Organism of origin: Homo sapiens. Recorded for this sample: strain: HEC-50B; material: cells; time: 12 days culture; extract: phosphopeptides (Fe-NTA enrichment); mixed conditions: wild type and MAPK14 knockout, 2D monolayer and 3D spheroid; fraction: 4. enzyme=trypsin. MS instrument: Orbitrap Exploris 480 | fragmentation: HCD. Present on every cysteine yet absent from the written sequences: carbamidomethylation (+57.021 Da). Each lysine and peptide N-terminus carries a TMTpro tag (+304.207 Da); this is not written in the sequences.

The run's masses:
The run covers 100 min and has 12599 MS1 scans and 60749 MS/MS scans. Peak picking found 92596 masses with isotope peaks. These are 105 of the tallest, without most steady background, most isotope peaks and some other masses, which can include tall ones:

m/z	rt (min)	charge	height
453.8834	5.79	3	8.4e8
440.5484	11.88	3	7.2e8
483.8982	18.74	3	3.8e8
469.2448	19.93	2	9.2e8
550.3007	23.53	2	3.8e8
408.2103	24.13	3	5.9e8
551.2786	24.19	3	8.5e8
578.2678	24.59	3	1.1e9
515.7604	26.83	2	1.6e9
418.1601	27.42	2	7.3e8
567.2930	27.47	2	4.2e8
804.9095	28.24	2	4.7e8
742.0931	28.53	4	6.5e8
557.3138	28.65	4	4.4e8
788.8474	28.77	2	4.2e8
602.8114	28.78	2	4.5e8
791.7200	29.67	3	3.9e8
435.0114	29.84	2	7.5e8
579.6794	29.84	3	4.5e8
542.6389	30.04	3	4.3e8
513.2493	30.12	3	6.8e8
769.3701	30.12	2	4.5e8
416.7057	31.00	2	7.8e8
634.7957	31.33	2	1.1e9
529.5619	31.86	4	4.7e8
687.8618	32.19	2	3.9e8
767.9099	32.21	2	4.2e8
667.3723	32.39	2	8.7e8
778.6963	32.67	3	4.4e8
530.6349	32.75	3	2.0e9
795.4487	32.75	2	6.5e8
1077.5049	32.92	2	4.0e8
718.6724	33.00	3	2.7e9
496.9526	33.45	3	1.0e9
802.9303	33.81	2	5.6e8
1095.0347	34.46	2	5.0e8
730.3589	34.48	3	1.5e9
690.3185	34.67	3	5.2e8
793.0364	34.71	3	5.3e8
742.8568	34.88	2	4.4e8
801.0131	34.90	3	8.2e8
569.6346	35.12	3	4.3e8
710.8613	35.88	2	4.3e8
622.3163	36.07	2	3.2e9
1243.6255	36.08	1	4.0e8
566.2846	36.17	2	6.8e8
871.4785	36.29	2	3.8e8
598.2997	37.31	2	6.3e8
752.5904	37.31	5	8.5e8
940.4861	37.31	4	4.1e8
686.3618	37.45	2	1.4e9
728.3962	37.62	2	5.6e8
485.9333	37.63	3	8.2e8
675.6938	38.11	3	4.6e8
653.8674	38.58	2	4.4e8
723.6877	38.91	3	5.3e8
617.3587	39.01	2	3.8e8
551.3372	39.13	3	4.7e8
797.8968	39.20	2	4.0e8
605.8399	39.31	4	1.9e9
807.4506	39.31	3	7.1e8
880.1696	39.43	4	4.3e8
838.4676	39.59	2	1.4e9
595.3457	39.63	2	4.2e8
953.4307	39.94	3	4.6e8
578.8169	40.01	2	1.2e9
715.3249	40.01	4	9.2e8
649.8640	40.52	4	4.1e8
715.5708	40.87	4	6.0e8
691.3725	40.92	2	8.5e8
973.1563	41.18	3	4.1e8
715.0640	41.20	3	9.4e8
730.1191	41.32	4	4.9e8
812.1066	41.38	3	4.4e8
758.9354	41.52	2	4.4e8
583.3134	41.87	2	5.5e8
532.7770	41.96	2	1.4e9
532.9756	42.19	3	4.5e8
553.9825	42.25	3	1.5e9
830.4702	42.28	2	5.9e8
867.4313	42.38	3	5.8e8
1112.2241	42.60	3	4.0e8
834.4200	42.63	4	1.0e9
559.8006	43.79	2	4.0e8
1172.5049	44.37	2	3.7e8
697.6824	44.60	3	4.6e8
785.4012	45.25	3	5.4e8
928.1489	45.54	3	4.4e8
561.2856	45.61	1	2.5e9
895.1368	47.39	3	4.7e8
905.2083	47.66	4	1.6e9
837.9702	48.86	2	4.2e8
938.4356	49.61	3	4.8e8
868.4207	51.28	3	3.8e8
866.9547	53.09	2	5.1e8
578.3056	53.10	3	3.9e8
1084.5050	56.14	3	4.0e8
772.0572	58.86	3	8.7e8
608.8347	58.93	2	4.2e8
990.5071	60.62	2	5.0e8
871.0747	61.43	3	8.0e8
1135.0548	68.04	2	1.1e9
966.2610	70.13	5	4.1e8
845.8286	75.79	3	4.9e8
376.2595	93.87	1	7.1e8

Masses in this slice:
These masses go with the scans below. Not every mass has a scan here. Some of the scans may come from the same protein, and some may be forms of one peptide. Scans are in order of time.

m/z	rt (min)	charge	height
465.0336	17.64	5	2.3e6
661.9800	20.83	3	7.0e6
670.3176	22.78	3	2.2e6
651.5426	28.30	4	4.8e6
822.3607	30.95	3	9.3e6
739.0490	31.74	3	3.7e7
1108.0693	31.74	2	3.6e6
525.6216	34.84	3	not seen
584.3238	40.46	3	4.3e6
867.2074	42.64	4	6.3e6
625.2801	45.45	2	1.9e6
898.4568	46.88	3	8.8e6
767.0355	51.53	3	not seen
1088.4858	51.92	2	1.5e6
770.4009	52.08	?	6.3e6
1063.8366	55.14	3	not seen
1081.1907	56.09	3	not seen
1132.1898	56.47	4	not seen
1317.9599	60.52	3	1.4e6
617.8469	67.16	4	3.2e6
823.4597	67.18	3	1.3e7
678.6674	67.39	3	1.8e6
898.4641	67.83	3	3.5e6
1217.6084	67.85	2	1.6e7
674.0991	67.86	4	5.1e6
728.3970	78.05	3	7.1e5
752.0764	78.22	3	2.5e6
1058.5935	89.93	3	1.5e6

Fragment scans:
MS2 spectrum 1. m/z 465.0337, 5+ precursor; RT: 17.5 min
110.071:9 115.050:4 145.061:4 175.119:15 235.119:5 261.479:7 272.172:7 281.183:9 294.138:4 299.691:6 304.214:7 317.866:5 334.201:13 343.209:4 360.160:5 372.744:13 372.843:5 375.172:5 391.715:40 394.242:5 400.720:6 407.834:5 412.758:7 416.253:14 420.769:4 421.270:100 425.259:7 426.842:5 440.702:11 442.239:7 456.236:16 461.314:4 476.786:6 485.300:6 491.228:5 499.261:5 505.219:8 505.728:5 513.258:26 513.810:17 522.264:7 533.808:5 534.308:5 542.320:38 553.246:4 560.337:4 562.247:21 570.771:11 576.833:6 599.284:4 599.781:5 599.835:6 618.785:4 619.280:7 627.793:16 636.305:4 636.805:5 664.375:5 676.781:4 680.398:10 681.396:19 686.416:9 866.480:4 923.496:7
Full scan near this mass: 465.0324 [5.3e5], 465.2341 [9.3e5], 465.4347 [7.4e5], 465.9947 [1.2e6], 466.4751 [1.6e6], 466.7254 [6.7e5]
Identified fragments:
mz,ion
175.119,y(1) +R
304.214,y(2)(2+) +K
372.744,y(3)(2+) +H
421.270,y(4)(2+) +P
281.183,y(4)(3+)
485.300,y(5)(2+) +Q
513.810,y(6)(2+) +G
542.320,y(7)(2+) +G
599.835,y(8)(2+) +D
461.314,b(1) +R
299.691,b(2)(2+) +H
440.702,b(4)(2+) +S[+79.9663]D
294.138,b(4)(3+)
505.219,b(5)(2+) +E
562.247,b(6)(2+) +N
676.781,b(9)(2+) +DGG
412.758,y(4)-NH3(2+)
476.786,y(5)-NH3(2+)
533.808,y(7)-NH3(2+)
334.201,b(3)-H3PO4(2+)
391.715,b(4)-H3PO4(2+)
456.236,b(5)-H3PO4(2+)
513.258,b(6)-H3PO4(2+)
553.246,b(6)-H2O(2+)
570.771,b(7)-H3PO4(2+)
599.284,b(8)-H3PO4(2+)
627.793,b(9)-H3PO4(2+)
115.050,int. GG
235.119,int. PH
110.071,imm(H)
534.308,y(7)-NH3(2+) M+1
599.781,b(8)-H3PO4(2+) M+1
Assignment: RHS[+79.9663]DENDGGQPHKR
ID confidence: 99%

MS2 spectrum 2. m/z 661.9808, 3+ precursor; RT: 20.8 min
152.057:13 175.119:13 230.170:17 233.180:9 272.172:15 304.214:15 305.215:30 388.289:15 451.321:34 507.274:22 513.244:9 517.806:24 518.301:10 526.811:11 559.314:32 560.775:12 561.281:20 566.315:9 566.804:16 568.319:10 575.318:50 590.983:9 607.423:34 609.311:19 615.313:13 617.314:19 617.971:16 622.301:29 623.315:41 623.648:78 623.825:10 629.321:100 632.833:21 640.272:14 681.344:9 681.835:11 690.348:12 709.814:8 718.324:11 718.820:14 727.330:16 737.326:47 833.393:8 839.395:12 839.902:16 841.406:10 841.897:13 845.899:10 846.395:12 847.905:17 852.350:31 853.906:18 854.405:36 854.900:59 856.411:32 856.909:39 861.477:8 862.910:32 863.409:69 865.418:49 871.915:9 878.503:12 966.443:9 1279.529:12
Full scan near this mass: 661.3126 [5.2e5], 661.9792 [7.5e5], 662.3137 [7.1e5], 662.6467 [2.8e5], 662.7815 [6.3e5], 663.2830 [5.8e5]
Identified fragments:
mz,ion
451.321,y(1) +K
607.423,y(2) +R
304.214,y(2)(2+)
507.274,b(2) +SD
622.301,b(3) +D
737.326,b(4) +D
852.350,b(5) +D
878.503,y(5)-H3PO4
517.806,y(6)-H3PO4(2+)
575.318,y(7)-H3PO4(2+)
632.833,y(8)-H3PO4(2+)
690.348,y(9)-H3PO4(2+)
1279.529,b(9)-H3PO4
640.272,b(9)-H3PO4(2+)
718.324,b(10)-H3PO4(2+)
629.321,p-H3PO4(3+)
305.215,cleaved tag
718.820,b(10)-H3PO4(2+) M+1
Assignment: SDDDDRSS[+79.9663]DRK
ID confidence: 55%
Runners-up: SDDDDRS[+79.9663]SDRK (confidence 40%)
The peaks do not settle the modification site.

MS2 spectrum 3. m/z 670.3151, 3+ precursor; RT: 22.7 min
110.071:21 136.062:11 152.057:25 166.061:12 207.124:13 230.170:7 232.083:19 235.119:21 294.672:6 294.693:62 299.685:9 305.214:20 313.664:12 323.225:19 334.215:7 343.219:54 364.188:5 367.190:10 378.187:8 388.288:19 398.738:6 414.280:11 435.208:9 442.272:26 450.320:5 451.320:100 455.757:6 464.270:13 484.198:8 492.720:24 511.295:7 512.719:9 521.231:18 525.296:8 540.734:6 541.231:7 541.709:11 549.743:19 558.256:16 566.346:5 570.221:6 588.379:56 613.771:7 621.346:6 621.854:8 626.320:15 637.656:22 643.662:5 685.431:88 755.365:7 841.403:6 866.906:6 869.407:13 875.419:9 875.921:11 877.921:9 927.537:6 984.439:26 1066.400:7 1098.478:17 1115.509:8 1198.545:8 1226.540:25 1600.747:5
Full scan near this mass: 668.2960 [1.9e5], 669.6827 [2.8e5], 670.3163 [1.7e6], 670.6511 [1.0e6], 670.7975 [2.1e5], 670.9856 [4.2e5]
Identified fragments:
mz,ion
451.320,y(1) +K
588.379,y(2) +H
294.693,y(2)(2+)
685.431,y(3) +P
343.219,y(3)(2+)
927.537,y(6) +GGQ
464.270,y(6)(2+)
442.272,b(1) +H
484.198,b(5)(2+)
541.709,b(6)(2+) +D
570.221,b(7)(2+) +G
398.738,y(4)-NH3(2+)
455.757,y(6)-NH3(2+)
511.295,b(2)-H3PO4
626.320,b(3)-H3PO4
313.664,b(3)-H3PO4(2+)
755.365,b(4)-H3PO4
378.187,b(4)-H3PO4(2+)
869.407,b(5)-H3PO4
435.208,b(5)-H3PO4(2+)
984.439,b(6)-H3PO4
492.720,b(6)-H3PO4(2+)
521.231,b(7)-H3PO4(2+)
1098.478,b(8)-H3PO4
549.743,b(8)-H3PO4(2+)
1226.540,b(9)-H3PO4
613.771,b(9)-H3PO4(2+)
414.280,a(1)
637.656,p-H3PO4(3+)
207.124,int. PH-CO
235.119,int. PH
110.071,imm(H)
305.214,cleaved tag
Assignment: HS[+79.9663]DENDGGQPHK
ID confidence: 99%

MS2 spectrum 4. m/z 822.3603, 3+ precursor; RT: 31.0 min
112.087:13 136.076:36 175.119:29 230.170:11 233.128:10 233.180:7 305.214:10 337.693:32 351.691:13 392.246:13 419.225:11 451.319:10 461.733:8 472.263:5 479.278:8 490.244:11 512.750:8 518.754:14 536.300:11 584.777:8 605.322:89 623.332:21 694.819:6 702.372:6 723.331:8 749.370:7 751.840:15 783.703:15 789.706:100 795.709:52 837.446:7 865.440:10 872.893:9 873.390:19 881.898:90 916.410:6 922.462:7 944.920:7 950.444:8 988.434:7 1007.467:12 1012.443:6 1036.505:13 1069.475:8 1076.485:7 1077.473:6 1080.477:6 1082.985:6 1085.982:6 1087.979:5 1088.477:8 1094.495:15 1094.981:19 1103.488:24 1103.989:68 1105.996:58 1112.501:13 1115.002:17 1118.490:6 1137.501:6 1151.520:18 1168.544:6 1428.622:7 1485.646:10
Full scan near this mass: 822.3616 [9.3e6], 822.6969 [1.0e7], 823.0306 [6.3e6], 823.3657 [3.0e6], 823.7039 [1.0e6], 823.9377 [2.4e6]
Identified fragments: -
Assignment: unassigned

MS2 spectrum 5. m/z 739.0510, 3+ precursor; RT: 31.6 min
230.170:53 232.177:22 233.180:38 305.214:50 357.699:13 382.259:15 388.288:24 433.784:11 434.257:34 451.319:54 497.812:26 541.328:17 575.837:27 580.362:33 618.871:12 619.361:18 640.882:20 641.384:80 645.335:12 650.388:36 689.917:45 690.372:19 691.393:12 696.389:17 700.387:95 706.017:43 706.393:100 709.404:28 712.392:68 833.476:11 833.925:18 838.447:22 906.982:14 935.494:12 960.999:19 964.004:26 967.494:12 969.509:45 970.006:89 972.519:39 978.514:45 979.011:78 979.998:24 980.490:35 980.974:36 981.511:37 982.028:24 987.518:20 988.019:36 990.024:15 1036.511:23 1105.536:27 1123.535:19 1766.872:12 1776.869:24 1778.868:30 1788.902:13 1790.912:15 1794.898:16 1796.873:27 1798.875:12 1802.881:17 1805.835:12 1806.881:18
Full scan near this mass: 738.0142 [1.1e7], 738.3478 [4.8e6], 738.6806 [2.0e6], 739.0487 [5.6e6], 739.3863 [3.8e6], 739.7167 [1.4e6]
Identified fragments:
mz,ion
451.319,y(1) +K
580.362,y(2) +E
709.404,y(3) +E
838.447,y(4) +E
967.494,y(5) +E
434.257,b(1) +E
433.784,b(2)(2+) +K
497.812,b(3)(2+) +Q
541.328,b(4)(2+) +S
691.393,y(3)-H2O
1036.511,y(6)-H3PO4
1123.535,y(7)-H3PO4
575.837,b(5)-H3PO4(2+)
833.925,b(9)-H3PO4(2+)
706.393,p-H3PO4(3+)
305.214,cleaved tag
Assignment: EKQSS[+79.9663]EEEEK
ID confidence: 98%

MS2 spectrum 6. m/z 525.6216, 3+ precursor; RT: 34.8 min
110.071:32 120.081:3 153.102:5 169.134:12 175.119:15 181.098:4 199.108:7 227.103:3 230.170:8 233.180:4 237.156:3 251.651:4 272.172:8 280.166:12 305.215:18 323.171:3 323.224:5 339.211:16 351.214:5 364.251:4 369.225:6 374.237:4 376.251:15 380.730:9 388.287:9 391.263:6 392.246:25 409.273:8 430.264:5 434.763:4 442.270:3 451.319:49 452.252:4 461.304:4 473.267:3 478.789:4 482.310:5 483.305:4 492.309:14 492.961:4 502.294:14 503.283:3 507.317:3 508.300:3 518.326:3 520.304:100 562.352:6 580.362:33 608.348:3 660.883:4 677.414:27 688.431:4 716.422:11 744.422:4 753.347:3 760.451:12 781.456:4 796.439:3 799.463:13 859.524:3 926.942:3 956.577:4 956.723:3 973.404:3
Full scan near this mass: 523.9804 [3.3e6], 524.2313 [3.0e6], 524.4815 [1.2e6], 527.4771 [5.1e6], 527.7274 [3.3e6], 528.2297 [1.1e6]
Identified fragments:
mz,ion
451.319,y(1) +K
580.362,y(2) +E
677.414,y(3) +P
339.211,y(3)(2+)
392.246,b(1) +S
520.304,b(2) +Q
716.422,b(4) +PV
562.352,y(2)-H2O
760.451,y(4)-H3PO4
380.730,y(4)-H3PO4(2+)
859.524,y(5)-H3PO4
430.264,y(5)-H3PO4(2+)
956.577,y(6)-H3PO4
478.789,y(6)-H3PO4(2+)
502.294,b(2)-H2O
503.283,b(2)-NH3
799.463,b(5)-H3PO4
364.251,a(1)
492.309,a(2)
688.431,a(4)
199.108,int. PE-CO
227.103,int. PE
305.215,cleaved tag
Assignment: SQPVT[+79.9663]PEK selected as M+1
ID confidence: 99%

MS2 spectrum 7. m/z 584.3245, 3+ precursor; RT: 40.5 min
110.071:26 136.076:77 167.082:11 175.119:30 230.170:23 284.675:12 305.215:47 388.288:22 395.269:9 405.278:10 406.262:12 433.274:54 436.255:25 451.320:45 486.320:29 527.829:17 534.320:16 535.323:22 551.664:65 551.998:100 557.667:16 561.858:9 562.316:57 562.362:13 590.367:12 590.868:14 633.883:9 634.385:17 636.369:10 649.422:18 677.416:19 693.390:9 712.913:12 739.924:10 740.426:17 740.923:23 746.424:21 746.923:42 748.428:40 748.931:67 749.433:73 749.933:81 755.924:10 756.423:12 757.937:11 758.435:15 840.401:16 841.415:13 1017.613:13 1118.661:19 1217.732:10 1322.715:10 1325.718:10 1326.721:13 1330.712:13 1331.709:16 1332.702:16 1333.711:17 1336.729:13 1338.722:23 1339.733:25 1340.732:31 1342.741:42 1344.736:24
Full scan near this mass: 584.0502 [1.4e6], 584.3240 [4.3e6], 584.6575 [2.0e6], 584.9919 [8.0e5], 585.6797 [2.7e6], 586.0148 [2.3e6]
Identified fragments:
mz,ion
175.119,y(1) +R
436.255,b(1) +M
535.323,b(2) +V
636.369,b(3) +T
693.390,b(4) +G
395.269,y(4)-H3PO4(2+)
1017.613,y(7)-H3PO4
1118.661,y(8)-H3PO4
1217.732,y(9)-H3PO4
551.664,p-H3PO4(3+)
305.215,cleaved tag
551.998,p-H3PO4(3+) M+1
Assignment: MVTGNGS[+79.9663]LKR
ID confidence: 90%

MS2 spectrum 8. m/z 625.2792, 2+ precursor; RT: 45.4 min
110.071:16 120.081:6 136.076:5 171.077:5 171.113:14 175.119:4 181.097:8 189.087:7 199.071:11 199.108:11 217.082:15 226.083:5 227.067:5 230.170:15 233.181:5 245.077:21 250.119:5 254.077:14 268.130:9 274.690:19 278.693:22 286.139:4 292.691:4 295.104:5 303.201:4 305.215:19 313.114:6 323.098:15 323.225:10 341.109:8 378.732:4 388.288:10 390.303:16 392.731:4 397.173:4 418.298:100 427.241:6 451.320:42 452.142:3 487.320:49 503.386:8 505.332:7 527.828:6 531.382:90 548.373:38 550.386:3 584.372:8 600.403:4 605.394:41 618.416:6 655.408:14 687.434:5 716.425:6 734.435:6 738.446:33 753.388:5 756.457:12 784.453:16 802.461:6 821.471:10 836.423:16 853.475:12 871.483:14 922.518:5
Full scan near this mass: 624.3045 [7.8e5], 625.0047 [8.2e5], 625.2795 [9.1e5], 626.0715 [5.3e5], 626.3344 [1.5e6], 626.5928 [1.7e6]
Identified fragments:
mz,ion
418.298,b(1) +L
531.382,b(2) +I
618.416,b(3) +S
245.077,y(2)-H2O
600.403,b(3)-H2O
687.434,b(4)-H2O
802.461,b(5)-H2O
390.303,a(1)
503.386,a(2)
305.215,cleaved tag
Assignment: LISSDS[+79.9663]ED
ID confidence: 50%
Runners-up: LISS[+79.9663]DSED (confidence 35%)
The peaks do not settle the modification site.

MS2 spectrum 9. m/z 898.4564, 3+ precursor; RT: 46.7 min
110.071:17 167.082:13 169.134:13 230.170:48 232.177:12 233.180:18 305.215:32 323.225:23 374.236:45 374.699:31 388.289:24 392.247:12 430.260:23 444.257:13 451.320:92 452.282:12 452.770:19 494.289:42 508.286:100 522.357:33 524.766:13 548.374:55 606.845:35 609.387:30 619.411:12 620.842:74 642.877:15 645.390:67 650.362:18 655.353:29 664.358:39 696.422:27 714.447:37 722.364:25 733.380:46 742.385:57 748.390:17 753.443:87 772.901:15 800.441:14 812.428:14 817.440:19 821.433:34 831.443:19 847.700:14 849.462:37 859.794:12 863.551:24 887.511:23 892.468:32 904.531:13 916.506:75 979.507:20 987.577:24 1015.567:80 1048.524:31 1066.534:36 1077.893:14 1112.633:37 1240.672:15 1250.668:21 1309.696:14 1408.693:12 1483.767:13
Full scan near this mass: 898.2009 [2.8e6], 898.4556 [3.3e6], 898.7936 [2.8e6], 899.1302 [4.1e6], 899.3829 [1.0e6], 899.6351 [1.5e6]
Identified fragments:
mz,ion
451.320,y(1) +K
548.374,y(2) +P
812.428,y(4) +PS[+79.9663]
722.364,b(4)
821.433,b(5) +V
892.468,b(6) +A
979.507,b(7) +S
1066.534,b(8) +S
1408.693,b(12)
714.447,y(4)-H3PO4
987.577,y(7)-H3PO4
494.289,y(7)-H3PO4(2+)
1048.524,b(8)-H2O
305.215,cleaved tag
Assignment: TDNSVASSPSSAISTATPS[+79.9663]PK
ID confidence: 98%

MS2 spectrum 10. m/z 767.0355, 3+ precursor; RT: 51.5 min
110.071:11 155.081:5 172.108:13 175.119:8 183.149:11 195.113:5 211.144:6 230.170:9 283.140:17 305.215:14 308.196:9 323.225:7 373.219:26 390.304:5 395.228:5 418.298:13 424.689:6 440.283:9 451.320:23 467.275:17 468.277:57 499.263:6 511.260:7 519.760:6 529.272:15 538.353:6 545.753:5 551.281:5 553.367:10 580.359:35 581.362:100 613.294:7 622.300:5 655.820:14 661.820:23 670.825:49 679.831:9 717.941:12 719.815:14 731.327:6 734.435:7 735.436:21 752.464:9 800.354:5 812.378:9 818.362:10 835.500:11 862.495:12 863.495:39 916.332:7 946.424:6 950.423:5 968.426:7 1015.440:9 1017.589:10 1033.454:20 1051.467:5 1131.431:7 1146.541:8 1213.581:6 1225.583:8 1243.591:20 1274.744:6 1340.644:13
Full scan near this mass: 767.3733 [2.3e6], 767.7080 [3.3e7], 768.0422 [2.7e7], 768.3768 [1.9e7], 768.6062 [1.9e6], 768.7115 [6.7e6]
Identified fragments:
mz,ion
451.320,y(1) +K
538.353,y(2) +S
551.281,b(2) +DM
424.689,b(4)(2+) +HC
545.753,b(6)(2+) +LE
110.071,imm(H)
305.215,cleaved tag
Assignment: DMHCLEASS[+79.9663]PTFSK selected as M+1
ID confidence: 25%
Runners-up: DMHCLEAS[+79.9663]SPTFSK selected as M+1 (confidence 10%); DMHCLEASSPT[+79.9663]FSK selected as M+1 (confidence 5%); something unlisted (confidence 60%)
The peaks do not settle the modification site.

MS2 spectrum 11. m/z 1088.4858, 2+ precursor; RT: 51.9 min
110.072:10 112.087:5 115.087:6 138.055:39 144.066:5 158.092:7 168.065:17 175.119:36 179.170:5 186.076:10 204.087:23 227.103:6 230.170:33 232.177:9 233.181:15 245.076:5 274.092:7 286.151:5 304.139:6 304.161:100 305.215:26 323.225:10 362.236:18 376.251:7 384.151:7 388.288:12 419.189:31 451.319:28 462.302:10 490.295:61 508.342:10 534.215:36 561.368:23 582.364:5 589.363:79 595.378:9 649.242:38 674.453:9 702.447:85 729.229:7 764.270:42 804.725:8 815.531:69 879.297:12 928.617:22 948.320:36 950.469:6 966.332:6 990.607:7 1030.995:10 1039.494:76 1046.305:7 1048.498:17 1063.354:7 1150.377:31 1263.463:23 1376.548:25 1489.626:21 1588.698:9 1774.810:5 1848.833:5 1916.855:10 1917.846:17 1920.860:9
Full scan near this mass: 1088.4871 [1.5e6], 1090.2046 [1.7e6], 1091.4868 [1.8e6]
Identified fragments:
mz,ion
175.119,y(1) +R
304.161,y(2) +E
419.189,y(3) +D
534.215,y(4) +D
649.242,y(5) +D
764.270,y(6) +D
879.297,y(7) +D
1046.305,y(8) +S[+79.9663]
362.236,b(1) +G
490.295,b(2) +Q
589.363,b(3) +V
702.447,b(4) +I
815.531,b(5) +I
928.617,b(6) +I
158.092,y(1)-NH3
286.151,y(2)-H2O
948.320,y(8)-H3PO4
1063.354,y(9)-H3PO4
1150.377,y(10)-H3PO4
1263.463,y(11)-H3PO4
1376.548,y(12)-H3PO4
1489.626,y(13)-H3PO4
1588.698,y(14)-H3PO4
462.302,a(2)
561.368,a(3)
674.453,a(4)
1039.494,p-H3PO4(2+)
245.076,int. DE
112.087,imm(R-NH3)
305.215,cleaved tag
Assignment: GQVIIISDS[+79.9663]DDDDDER
ID confidence: 95%

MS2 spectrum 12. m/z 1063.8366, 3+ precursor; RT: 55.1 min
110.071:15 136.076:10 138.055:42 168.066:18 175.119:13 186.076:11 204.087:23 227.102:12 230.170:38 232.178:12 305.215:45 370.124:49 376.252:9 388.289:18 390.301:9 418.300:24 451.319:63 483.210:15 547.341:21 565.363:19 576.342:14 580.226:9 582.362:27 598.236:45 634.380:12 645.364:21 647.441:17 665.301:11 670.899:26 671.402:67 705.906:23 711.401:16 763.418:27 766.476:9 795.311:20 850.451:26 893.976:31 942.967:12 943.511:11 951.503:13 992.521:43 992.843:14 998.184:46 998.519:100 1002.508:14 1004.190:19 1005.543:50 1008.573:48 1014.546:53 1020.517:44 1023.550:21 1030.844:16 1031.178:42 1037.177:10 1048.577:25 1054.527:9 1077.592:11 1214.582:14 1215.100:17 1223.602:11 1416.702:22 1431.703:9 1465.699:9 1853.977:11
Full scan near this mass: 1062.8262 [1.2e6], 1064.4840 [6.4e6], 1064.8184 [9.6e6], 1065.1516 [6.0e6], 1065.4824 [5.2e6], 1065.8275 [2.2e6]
Identified fragments: -
Assignment: unknown

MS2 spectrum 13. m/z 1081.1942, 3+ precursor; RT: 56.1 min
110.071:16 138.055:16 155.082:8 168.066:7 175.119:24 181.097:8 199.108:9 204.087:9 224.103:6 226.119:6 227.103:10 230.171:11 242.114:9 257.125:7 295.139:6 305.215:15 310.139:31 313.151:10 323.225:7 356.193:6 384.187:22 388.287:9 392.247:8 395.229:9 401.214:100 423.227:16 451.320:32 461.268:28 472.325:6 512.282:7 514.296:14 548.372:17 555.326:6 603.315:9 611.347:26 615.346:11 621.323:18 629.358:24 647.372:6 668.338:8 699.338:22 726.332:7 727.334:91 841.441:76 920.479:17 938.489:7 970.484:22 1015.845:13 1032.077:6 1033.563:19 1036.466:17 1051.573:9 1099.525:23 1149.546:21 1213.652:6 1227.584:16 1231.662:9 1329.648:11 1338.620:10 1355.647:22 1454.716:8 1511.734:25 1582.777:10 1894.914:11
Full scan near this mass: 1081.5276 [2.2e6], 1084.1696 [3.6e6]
Identified fragments:
mz,ion
175.119,y(1) +R
401.214,y(3) +PE
514.296,y(4) +I
615.346,y(5) +T
841.441,y(7) +PE
970.484,y(8) +E
1099.525,y(9) +E
1227.584,y(10) +Q
1355.647,y(11) +Q
1454.716,y(12) +V
1511.734,y(13) +G
1582.777,y(14) +A
1894.914,y(18)
392.247,b(1) +S
727.334,b(4) +S[+79.9663]PA
1036.466,b(7) +PPD
1149.546,b(8) +L
384.187,y(3)-NH3
1338.620,y(11)-NH3
461.268,b(2)-H3PO4
629.358,b(4)-H3PO4
938.489,b(7)-H3PO4
1051.573,b(8)-H3PO4
1329.648,b(10)-H2O
699.338,a(4)
155.082,int. PG
181.097,int. PT-H2O
199.108,int. PT
224.103,int. PGS-H2O
227.103,int. EP
242.114,int. PGS
257.125,int. QQ
310.139,int. PPD
313.151,int. PGSA
356.193,int. VQQ
423.227,int. PPDL
621.323,int. PPDLPT
305.215,cleaved tag
Assignment: SS[+79.9663]PAPPDLPTPGSAAGVQQEEPETIPER
ID confidence: 98%

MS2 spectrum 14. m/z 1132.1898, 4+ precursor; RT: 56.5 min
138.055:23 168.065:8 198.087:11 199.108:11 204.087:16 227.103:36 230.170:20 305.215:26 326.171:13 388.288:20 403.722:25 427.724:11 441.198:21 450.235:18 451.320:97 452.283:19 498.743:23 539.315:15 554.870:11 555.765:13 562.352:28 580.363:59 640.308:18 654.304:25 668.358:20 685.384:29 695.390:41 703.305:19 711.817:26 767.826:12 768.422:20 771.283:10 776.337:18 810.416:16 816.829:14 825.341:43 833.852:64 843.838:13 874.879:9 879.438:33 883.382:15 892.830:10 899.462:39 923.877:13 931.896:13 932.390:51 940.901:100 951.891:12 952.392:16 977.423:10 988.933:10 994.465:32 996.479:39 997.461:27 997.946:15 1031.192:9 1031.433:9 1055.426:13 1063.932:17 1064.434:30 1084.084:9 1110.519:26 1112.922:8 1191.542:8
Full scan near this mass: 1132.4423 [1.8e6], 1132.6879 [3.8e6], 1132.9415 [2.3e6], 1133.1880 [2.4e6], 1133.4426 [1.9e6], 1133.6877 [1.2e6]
Identified fragments: -
Assignment: none found

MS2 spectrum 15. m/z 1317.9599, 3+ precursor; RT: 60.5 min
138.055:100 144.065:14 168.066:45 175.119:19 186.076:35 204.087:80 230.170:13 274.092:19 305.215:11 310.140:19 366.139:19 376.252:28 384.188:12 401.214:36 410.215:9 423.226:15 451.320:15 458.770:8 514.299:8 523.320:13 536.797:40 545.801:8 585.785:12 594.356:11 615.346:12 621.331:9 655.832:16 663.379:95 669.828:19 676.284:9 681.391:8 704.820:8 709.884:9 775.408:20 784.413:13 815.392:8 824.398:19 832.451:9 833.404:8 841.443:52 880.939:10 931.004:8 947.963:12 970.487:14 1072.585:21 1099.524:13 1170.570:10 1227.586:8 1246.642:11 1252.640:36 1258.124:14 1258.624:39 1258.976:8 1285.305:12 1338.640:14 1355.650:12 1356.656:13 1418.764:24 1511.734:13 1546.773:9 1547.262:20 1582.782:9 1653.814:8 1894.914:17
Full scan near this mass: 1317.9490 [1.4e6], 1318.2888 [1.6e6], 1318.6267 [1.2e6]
Identified fragments:
mz,ion
175.119,y(1) +R
401.214,y(3) +PE
514.299,y(4) +I
615.346,y(5) +T
841.443,y(7) +PE
970.487,y(8) +E
1099.524,y(9) +E
1227.586,y(10) +Q
1355.650,y(11) +Q
1511.734,y(13) +GV
1582.782,y(14) +A
1653.814,y(15) +A
1894.914,y(18) +PGS
947.963,y(18)(2+)
1258.124,y(24)(2+)
376.252,b(1) +A
523.320,b(2) +F
594.356,b(3) +A
384.188,y(3)-NH3
1546.773,y(30)-H3PO4(2+)
663.379,b(4)-H3PO4
458.770,b(6)-H3PO4(2+)
1170.570,b(8)-H3PO4
585.785,b(8)-H3PO4(2+)
669.828,b(10)-H3PO4(2+)
880.939,b(14)-H3PO4(2+)
310.140,int. PPD
423.226,int. PPDL
676.284,int. PRSS[+79.9663]PA
305.215,cleaved tag
1258.624,y(24)(2+) M+1
1356.656,y(11) M+1
1547.262,y(30)-H3PO4(2+) M+1
Assignment: AFAS[+79.9663]PRSS[+79.9663]PAPPDLPTPGSAAGVQQEEPETIPER selected as M+1
ID confidence: 80%
Runners-up: AFAS[+79.9663]PRS[+79.9663]SPAPPDLPTPGSAAGVQQEEPETIPER selected as M+1 (confidence 15%)
The peaks do not settle the modification site.

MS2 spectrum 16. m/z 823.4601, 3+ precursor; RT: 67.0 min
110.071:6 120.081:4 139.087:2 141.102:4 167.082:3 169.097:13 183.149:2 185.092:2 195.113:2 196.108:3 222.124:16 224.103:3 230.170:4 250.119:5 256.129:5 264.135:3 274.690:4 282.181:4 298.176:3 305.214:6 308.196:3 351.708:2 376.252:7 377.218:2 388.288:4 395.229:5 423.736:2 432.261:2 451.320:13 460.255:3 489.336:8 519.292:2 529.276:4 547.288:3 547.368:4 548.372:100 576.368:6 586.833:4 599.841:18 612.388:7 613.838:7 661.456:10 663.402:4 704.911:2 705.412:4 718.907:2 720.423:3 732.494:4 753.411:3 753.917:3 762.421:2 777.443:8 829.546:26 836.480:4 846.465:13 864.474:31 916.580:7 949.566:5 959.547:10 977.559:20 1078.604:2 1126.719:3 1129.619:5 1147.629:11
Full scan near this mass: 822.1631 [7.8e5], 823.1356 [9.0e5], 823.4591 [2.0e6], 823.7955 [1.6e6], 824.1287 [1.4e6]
Identified fragments:
mz,ion
451.320,y(1) +K
548.372,y(2) +P
274.690,y(2)(2+)
661.456,y(3) +L
732.494,y(4) +A
829.546,y(5) +P
916.580,y(6) +S
1126.719,y(8) +PL
612.388,y(9)(2+) +P
846.465,y(13)(2+)
376.252,b(1) +A
489.336,b(2) +L
576.368,b(3) +S
663.402,b(4) +S
720.423,b(5) +G
777.443,b(6) +G
864.474,b(7) +S
977.559,b(8) +I
1078.604,b(9) +T
959.547,b(8)-H2O
1147.629,b(10)-H3PO4
836.480,a(7)
949.566,a(8)
141.102,int. PA-CO
167.082,int. SP-H2O
169.097,int. PA
185.092,int. SP
195.113,int. PP
256.129,int. SPA
282.181,int. PAL
298.176,int. PLS
308.196,int. PPL
395.229,int. PPLS
305.214,cleaved tag
Assignment: ALSSGGSITS[+79.9663]PPLSPALPK
ID confidence: 99%

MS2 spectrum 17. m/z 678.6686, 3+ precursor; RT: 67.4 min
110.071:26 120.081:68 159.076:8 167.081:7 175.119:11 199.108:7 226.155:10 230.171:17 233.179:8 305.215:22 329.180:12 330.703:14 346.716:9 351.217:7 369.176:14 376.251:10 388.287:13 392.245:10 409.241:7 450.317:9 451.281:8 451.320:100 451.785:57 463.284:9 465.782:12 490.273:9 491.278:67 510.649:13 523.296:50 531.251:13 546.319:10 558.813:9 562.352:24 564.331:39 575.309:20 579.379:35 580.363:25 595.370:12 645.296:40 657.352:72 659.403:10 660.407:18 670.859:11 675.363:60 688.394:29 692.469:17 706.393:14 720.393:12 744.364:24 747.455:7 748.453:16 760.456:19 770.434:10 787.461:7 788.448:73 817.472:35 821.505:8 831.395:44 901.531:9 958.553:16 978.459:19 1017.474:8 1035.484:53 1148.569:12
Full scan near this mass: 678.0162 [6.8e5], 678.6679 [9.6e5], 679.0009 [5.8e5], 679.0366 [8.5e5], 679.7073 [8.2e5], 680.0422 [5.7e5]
Identified fragments:
mz,ion
175.119,y(1) +R
376.251,b(1) +A
491.278,b(2) +D
675.363,b(4) +PS
788.448,b(5) +L
901.531,b(6) +L
958.553,b(7) +G
531.251,y(5)-H3PO4
645.296,y(6)-H3PO4
744.364,y(7)-H3PO4
831.395,y(8)-H3PO4
978.459,y(9)-H3PO4
1035.484,y(10)-H3PO4
1148.569,y(11)-H3PO4
657.352,b(4)-H2O
770.434,b(5)-H2O
463.284,a(2)
760.456,a(5)
159.076,int. AS
120.081,imm(F)
305.215,cleaved tag
Assignment: ADPSLLGFSVNASS[+79.9663]ER
ID confidence: 55%
Runners-up: ADPSLLGFSVNAS[+79.9663]SER (confidence 45%)
The peaks do not settle the modification site.

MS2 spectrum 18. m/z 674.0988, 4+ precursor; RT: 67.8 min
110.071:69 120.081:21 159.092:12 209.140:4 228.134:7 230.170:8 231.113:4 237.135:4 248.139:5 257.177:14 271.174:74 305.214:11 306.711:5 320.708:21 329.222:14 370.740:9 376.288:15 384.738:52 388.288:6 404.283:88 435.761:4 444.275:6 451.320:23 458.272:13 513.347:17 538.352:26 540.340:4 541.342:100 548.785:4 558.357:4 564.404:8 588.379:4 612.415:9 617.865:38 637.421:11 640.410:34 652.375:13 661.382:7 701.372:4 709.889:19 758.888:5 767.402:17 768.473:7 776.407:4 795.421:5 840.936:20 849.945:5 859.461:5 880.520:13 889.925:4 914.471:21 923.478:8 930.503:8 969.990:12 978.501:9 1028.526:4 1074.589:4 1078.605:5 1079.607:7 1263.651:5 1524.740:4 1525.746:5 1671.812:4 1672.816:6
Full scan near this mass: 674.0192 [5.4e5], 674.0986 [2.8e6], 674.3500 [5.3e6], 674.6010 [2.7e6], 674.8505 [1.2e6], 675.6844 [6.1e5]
Identified fragments:
mz,ion
451.320,y(1) +K
538.352,y(2) +S
637.421,y(3) +V
880.520,y(5) +GW
617.865,y(8)(2+) +PTR
889.925,y(12)(2+)
404.283,b(1) +V
541.342,b(2) +H
271.174,b(2)(2+)
640.410,b(3) +V
320.708,b(3)(2+)
768.473,b(4) +Q
384.738,b(4)(2+)
458.272,b(5)(2+) +F
652.375,y(9)-H3PO4(2+)
709.889,y(10)-H3PO4(2+)
767.402,y(11)-H3PO4(2+)
840.936,y(12)-H3PO4(2+)
914.471,y(13)-H3PO4(2+)
978.501,y(14)-H3PO4(2+)
376.288,a(1)
513.347,a(2)
612.415,a(3)
209.140,int. HV-CO
228.134,int. VQ
237.135,int. HV
110.071,imm(H)
120.081,imm(F)
159.092,imm(W)
305.214,cleaved tag
Assignment: VHVQFFDDS[+79.9663]PTRGWVSK
ID confidence: 99%

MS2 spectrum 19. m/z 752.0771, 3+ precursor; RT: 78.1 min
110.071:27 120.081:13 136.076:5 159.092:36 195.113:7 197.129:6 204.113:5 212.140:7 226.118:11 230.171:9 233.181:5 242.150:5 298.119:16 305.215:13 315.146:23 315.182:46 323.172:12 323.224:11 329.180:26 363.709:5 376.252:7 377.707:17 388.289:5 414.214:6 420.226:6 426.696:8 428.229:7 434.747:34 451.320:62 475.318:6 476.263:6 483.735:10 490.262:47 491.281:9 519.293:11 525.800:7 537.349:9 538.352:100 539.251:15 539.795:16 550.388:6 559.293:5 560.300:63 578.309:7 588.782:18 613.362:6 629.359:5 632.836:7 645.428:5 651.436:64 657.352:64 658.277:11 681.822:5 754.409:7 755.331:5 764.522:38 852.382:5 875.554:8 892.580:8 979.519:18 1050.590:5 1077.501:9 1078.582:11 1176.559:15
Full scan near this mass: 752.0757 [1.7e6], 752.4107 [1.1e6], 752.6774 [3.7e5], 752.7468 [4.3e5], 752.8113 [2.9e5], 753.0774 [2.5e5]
Identified fragments:
mz,ion
451.320,y(1) +K
538.352,y(2) +S
651.436,y(3) +I
764.522,y(4) +L
892.580,y(5) +Q
376.252,b(1) +A
491.281,b(2) +D
658.277,b(3) +S[+79.9663]
755.331,b(4) +P
852.382,b(5) +P
1077.501,b(7) +PQ
1176.559,b(8) +V
875.554,y(5)-NH3
560.300,b(3)-H3PO4
657.352,b(4)-H3PO4
754.409,b(5)-H3PO4
979.519,b(7)-H3PO4
1078.582,b(8)-H3PO4
195.113,int. PP
226.118,int. PQ
242.150,int. QL
315.146,int. WQ
323.172,int. PPQ
414.214,int. QVW
420.226,int. PPPQ
428.229,int. WQL
519.293,int. PPPQV
159.092,imm(W)
305.215,cleaved tag
Assignment: ADS[+79.9663]PPPQVWQLISK
ID confidence: 99%

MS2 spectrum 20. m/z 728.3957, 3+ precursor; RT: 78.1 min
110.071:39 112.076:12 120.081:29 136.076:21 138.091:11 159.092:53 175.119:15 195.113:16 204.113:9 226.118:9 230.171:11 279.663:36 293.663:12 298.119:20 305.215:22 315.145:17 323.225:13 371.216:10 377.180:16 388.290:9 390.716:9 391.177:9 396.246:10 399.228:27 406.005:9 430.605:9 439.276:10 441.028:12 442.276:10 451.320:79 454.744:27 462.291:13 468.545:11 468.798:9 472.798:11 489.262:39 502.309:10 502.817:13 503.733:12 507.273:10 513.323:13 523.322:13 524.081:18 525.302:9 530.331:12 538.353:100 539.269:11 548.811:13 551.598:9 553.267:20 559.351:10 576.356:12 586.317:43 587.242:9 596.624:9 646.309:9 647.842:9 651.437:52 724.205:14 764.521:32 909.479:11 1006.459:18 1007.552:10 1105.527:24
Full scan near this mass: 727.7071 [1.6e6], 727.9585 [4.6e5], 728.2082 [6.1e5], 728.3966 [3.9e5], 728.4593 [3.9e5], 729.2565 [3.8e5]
Relative to scan 19, this peptide measures about 71.04 Da lighter. The peaks in common include scan 19's y(1), y(2), y(3) and y(4). Moved by the same mass: scan 19's b(3) to 587.242 (b(2) here), b(7) to 1006.459 (b(6) here), b(8) to 1105.527 (b(7) here).
Identified fragments:
mz,ion
451.320,y(1) +K
538.353,y(2) +S
651.437,y(3) +I
764.521,y(4) +L
587.242,b(2) +DS[+79.9663]
1006.459,b(6)
1105.527,b(7) +V
489.262,b(2)-H3PO4
586.317,b(3)-H3PO4
1007.552,b(7)-H3PO4
159.092,imm(W)
305.215,cleaved tag
Assignment: DS[+79.9663]PPPQVWQLISK
ID confidence: 99%

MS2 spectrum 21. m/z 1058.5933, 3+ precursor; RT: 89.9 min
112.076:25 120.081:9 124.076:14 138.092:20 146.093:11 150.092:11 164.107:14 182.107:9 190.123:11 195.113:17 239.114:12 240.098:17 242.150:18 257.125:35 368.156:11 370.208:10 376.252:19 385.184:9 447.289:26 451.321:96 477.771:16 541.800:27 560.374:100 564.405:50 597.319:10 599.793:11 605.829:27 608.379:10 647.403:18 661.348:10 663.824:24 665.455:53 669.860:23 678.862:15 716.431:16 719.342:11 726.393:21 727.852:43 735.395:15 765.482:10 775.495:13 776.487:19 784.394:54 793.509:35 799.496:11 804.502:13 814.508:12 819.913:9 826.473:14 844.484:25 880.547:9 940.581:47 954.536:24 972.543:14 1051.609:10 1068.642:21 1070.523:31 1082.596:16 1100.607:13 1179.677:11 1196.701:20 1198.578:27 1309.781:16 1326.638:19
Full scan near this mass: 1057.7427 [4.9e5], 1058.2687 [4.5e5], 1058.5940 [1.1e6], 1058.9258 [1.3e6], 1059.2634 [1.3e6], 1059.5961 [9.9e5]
Identified fragments:
mz,ion
451.321,y(1) +K
564.405,y(2) +L
665.455,y(3) +T
793.509,y(4) +Q
940.581,y(5) +F
1068.642,y(6) +Q
1196.701,y(7) +Q
1309.781,y(8) +L
376.252,b(1) +A
447.289,b(2) +A
560.374,b(3) +L
647.403,b(4) +S
1070.523,b(7) +S[+79.9663]QQ
1198.578,b(8) +Q
1326.638,b(9) +Q
775.495,y(4)-H2O
776.487,y(4)-NH3
1051.609,y(6)-NH3
1179.677,y(7)-NH3
716.431,b(5)-H3PO4
844.484,b(6)-H3PO4
972.543,b(7)-H3PO4
1100.607,b(8)-H3PO4
242.150,int. QL
257.125,int. QQ
370.208,int. QQL
385.184,int. QQQ
120.081,imm(F)
Assignment: AALSS[+79.9663]QQQQQLALLLQQFQTLK
ID confidence: 95%

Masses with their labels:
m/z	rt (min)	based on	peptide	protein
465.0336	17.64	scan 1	RHS[+79.9663]DENDGGQPHKR	NCBP1
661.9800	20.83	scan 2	SDDDDRSS[+79.9663]DRK (site uncertain)	NCBP1
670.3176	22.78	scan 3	HS[+79.9663]DENDGGQPHK	NCBP1
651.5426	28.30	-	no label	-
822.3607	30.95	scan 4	no label	-
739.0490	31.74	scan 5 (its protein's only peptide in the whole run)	EKQSS[+79.9663]EEEEK	SLC39A7 (rests on one peptide)
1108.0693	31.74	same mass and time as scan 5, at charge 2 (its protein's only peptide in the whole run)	EKQSS[+79.9663]EEEEK	SLC39A7 (rests on one peptide)
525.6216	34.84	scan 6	SQPVT[+79.9663]PEK selected as M+1	TERF1
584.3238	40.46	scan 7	MVTGNGS[+79.9663]LKR	MSH6
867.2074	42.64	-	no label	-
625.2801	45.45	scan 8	LISSDS[+79.9663]ED (site uncertain)	TERF1
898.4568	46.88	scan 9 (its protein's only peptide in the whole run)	TDNSVASSPSSAISTATPS[+79.9663]PK	KDM6A (rests on one peptide)
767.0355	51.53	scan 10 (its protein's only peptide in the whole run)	DMHCLEASS[+79.9663]PTFSK selected as M+1 (only a guess)	SETX, if the peptide is right (rests on one peptide)
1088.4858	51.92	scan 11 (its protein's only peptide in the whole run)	GQVIIISDS[+79.9663]DDDDDER	SETX (rests on one peptide)
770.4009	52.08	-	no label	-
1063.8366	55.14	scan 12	no label	-
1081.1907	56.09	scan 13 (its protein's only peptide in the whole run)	SS[+79.9663]PAPPDLPTPGSAAGVQQEEPETIPER	ZSCAN18 (rests on one peptide)
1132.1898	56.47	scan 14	no label	-
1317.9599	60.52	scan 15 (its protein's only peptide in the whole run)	AFAS[+79.9663]PRSS[+79.9663]PAPPDLPTPGSAAGVQQEEPETIPER selected as M+1 (site uncertain)	ZSCAN18 (rests on one peptide)
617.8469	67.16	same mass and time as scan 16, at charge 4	ALSSGGSITS[+79.9663]PPLSPALPK	GIGYF2
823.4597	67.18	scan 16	ALSSGGSITS[+79.9663]PPLSPALPK	GIGYF2
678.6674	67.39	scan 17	ADPSLLGFSVNASS[+79.9663]ER (site uncertain)	GIGYF2
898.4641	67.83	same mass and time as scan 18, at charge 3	VHVQFFDDS[+79.9663]PTRGWVSK	MSH6
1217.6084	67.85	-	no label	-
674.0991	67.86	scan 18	VHVQFFDDS[+79.9663]PTRGWVSK	MSH6
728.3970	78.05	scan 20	DS[+79.9663]PPPQVWQLISK	UBL4A
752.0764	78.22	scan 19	ADS[+79.9663]PPPQVWQLISK	UBL4A
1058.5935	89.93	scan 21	AALSS[+79.9663]QQQQQLALLLQQFQTLK	GIGYF2

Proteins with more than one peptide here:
- Scans 1, 2 and 3: 3 peptides of Nuclear cap-binding protein subunit 1 (NCBP1, Q09161). These scans cover residues 5-18 and 674-684 of its 790 residues.
- Scans 6 and 8: 2 peptides of Telomeric repeat-binding factor 1 (TERF1, P54274). These scans cover residues 367-374 and 432-439 of its 439 residues.
- Scans 7 and 18: 2 peptides of DNA mismatch repair protein Msh6 (MSH6, P52701). These scans cover residues 129-145 and 303-312 of its 1360 residues.
- Scans 13 and 15: 2 peptides of Zinc finger and SCAN domain-containing protein 18 (ZSCAN18, Q8TBC5). These scans cover residues 7-40 of its 510 residues.
- Scans 16, 17 and 21: 3 peptides of GRB10-interacting GYF protein 2 (GIGYF2, Q6Y7W6). These scans cover residues 17-35, 646-667 and 1272-1287 of its 1299 residues.
- Scans 19 and 20: 2 peptides of Ubiquitin-like protein 4A (UBL4A, P11441). These scans cover residues 88-101 of its 157 residues.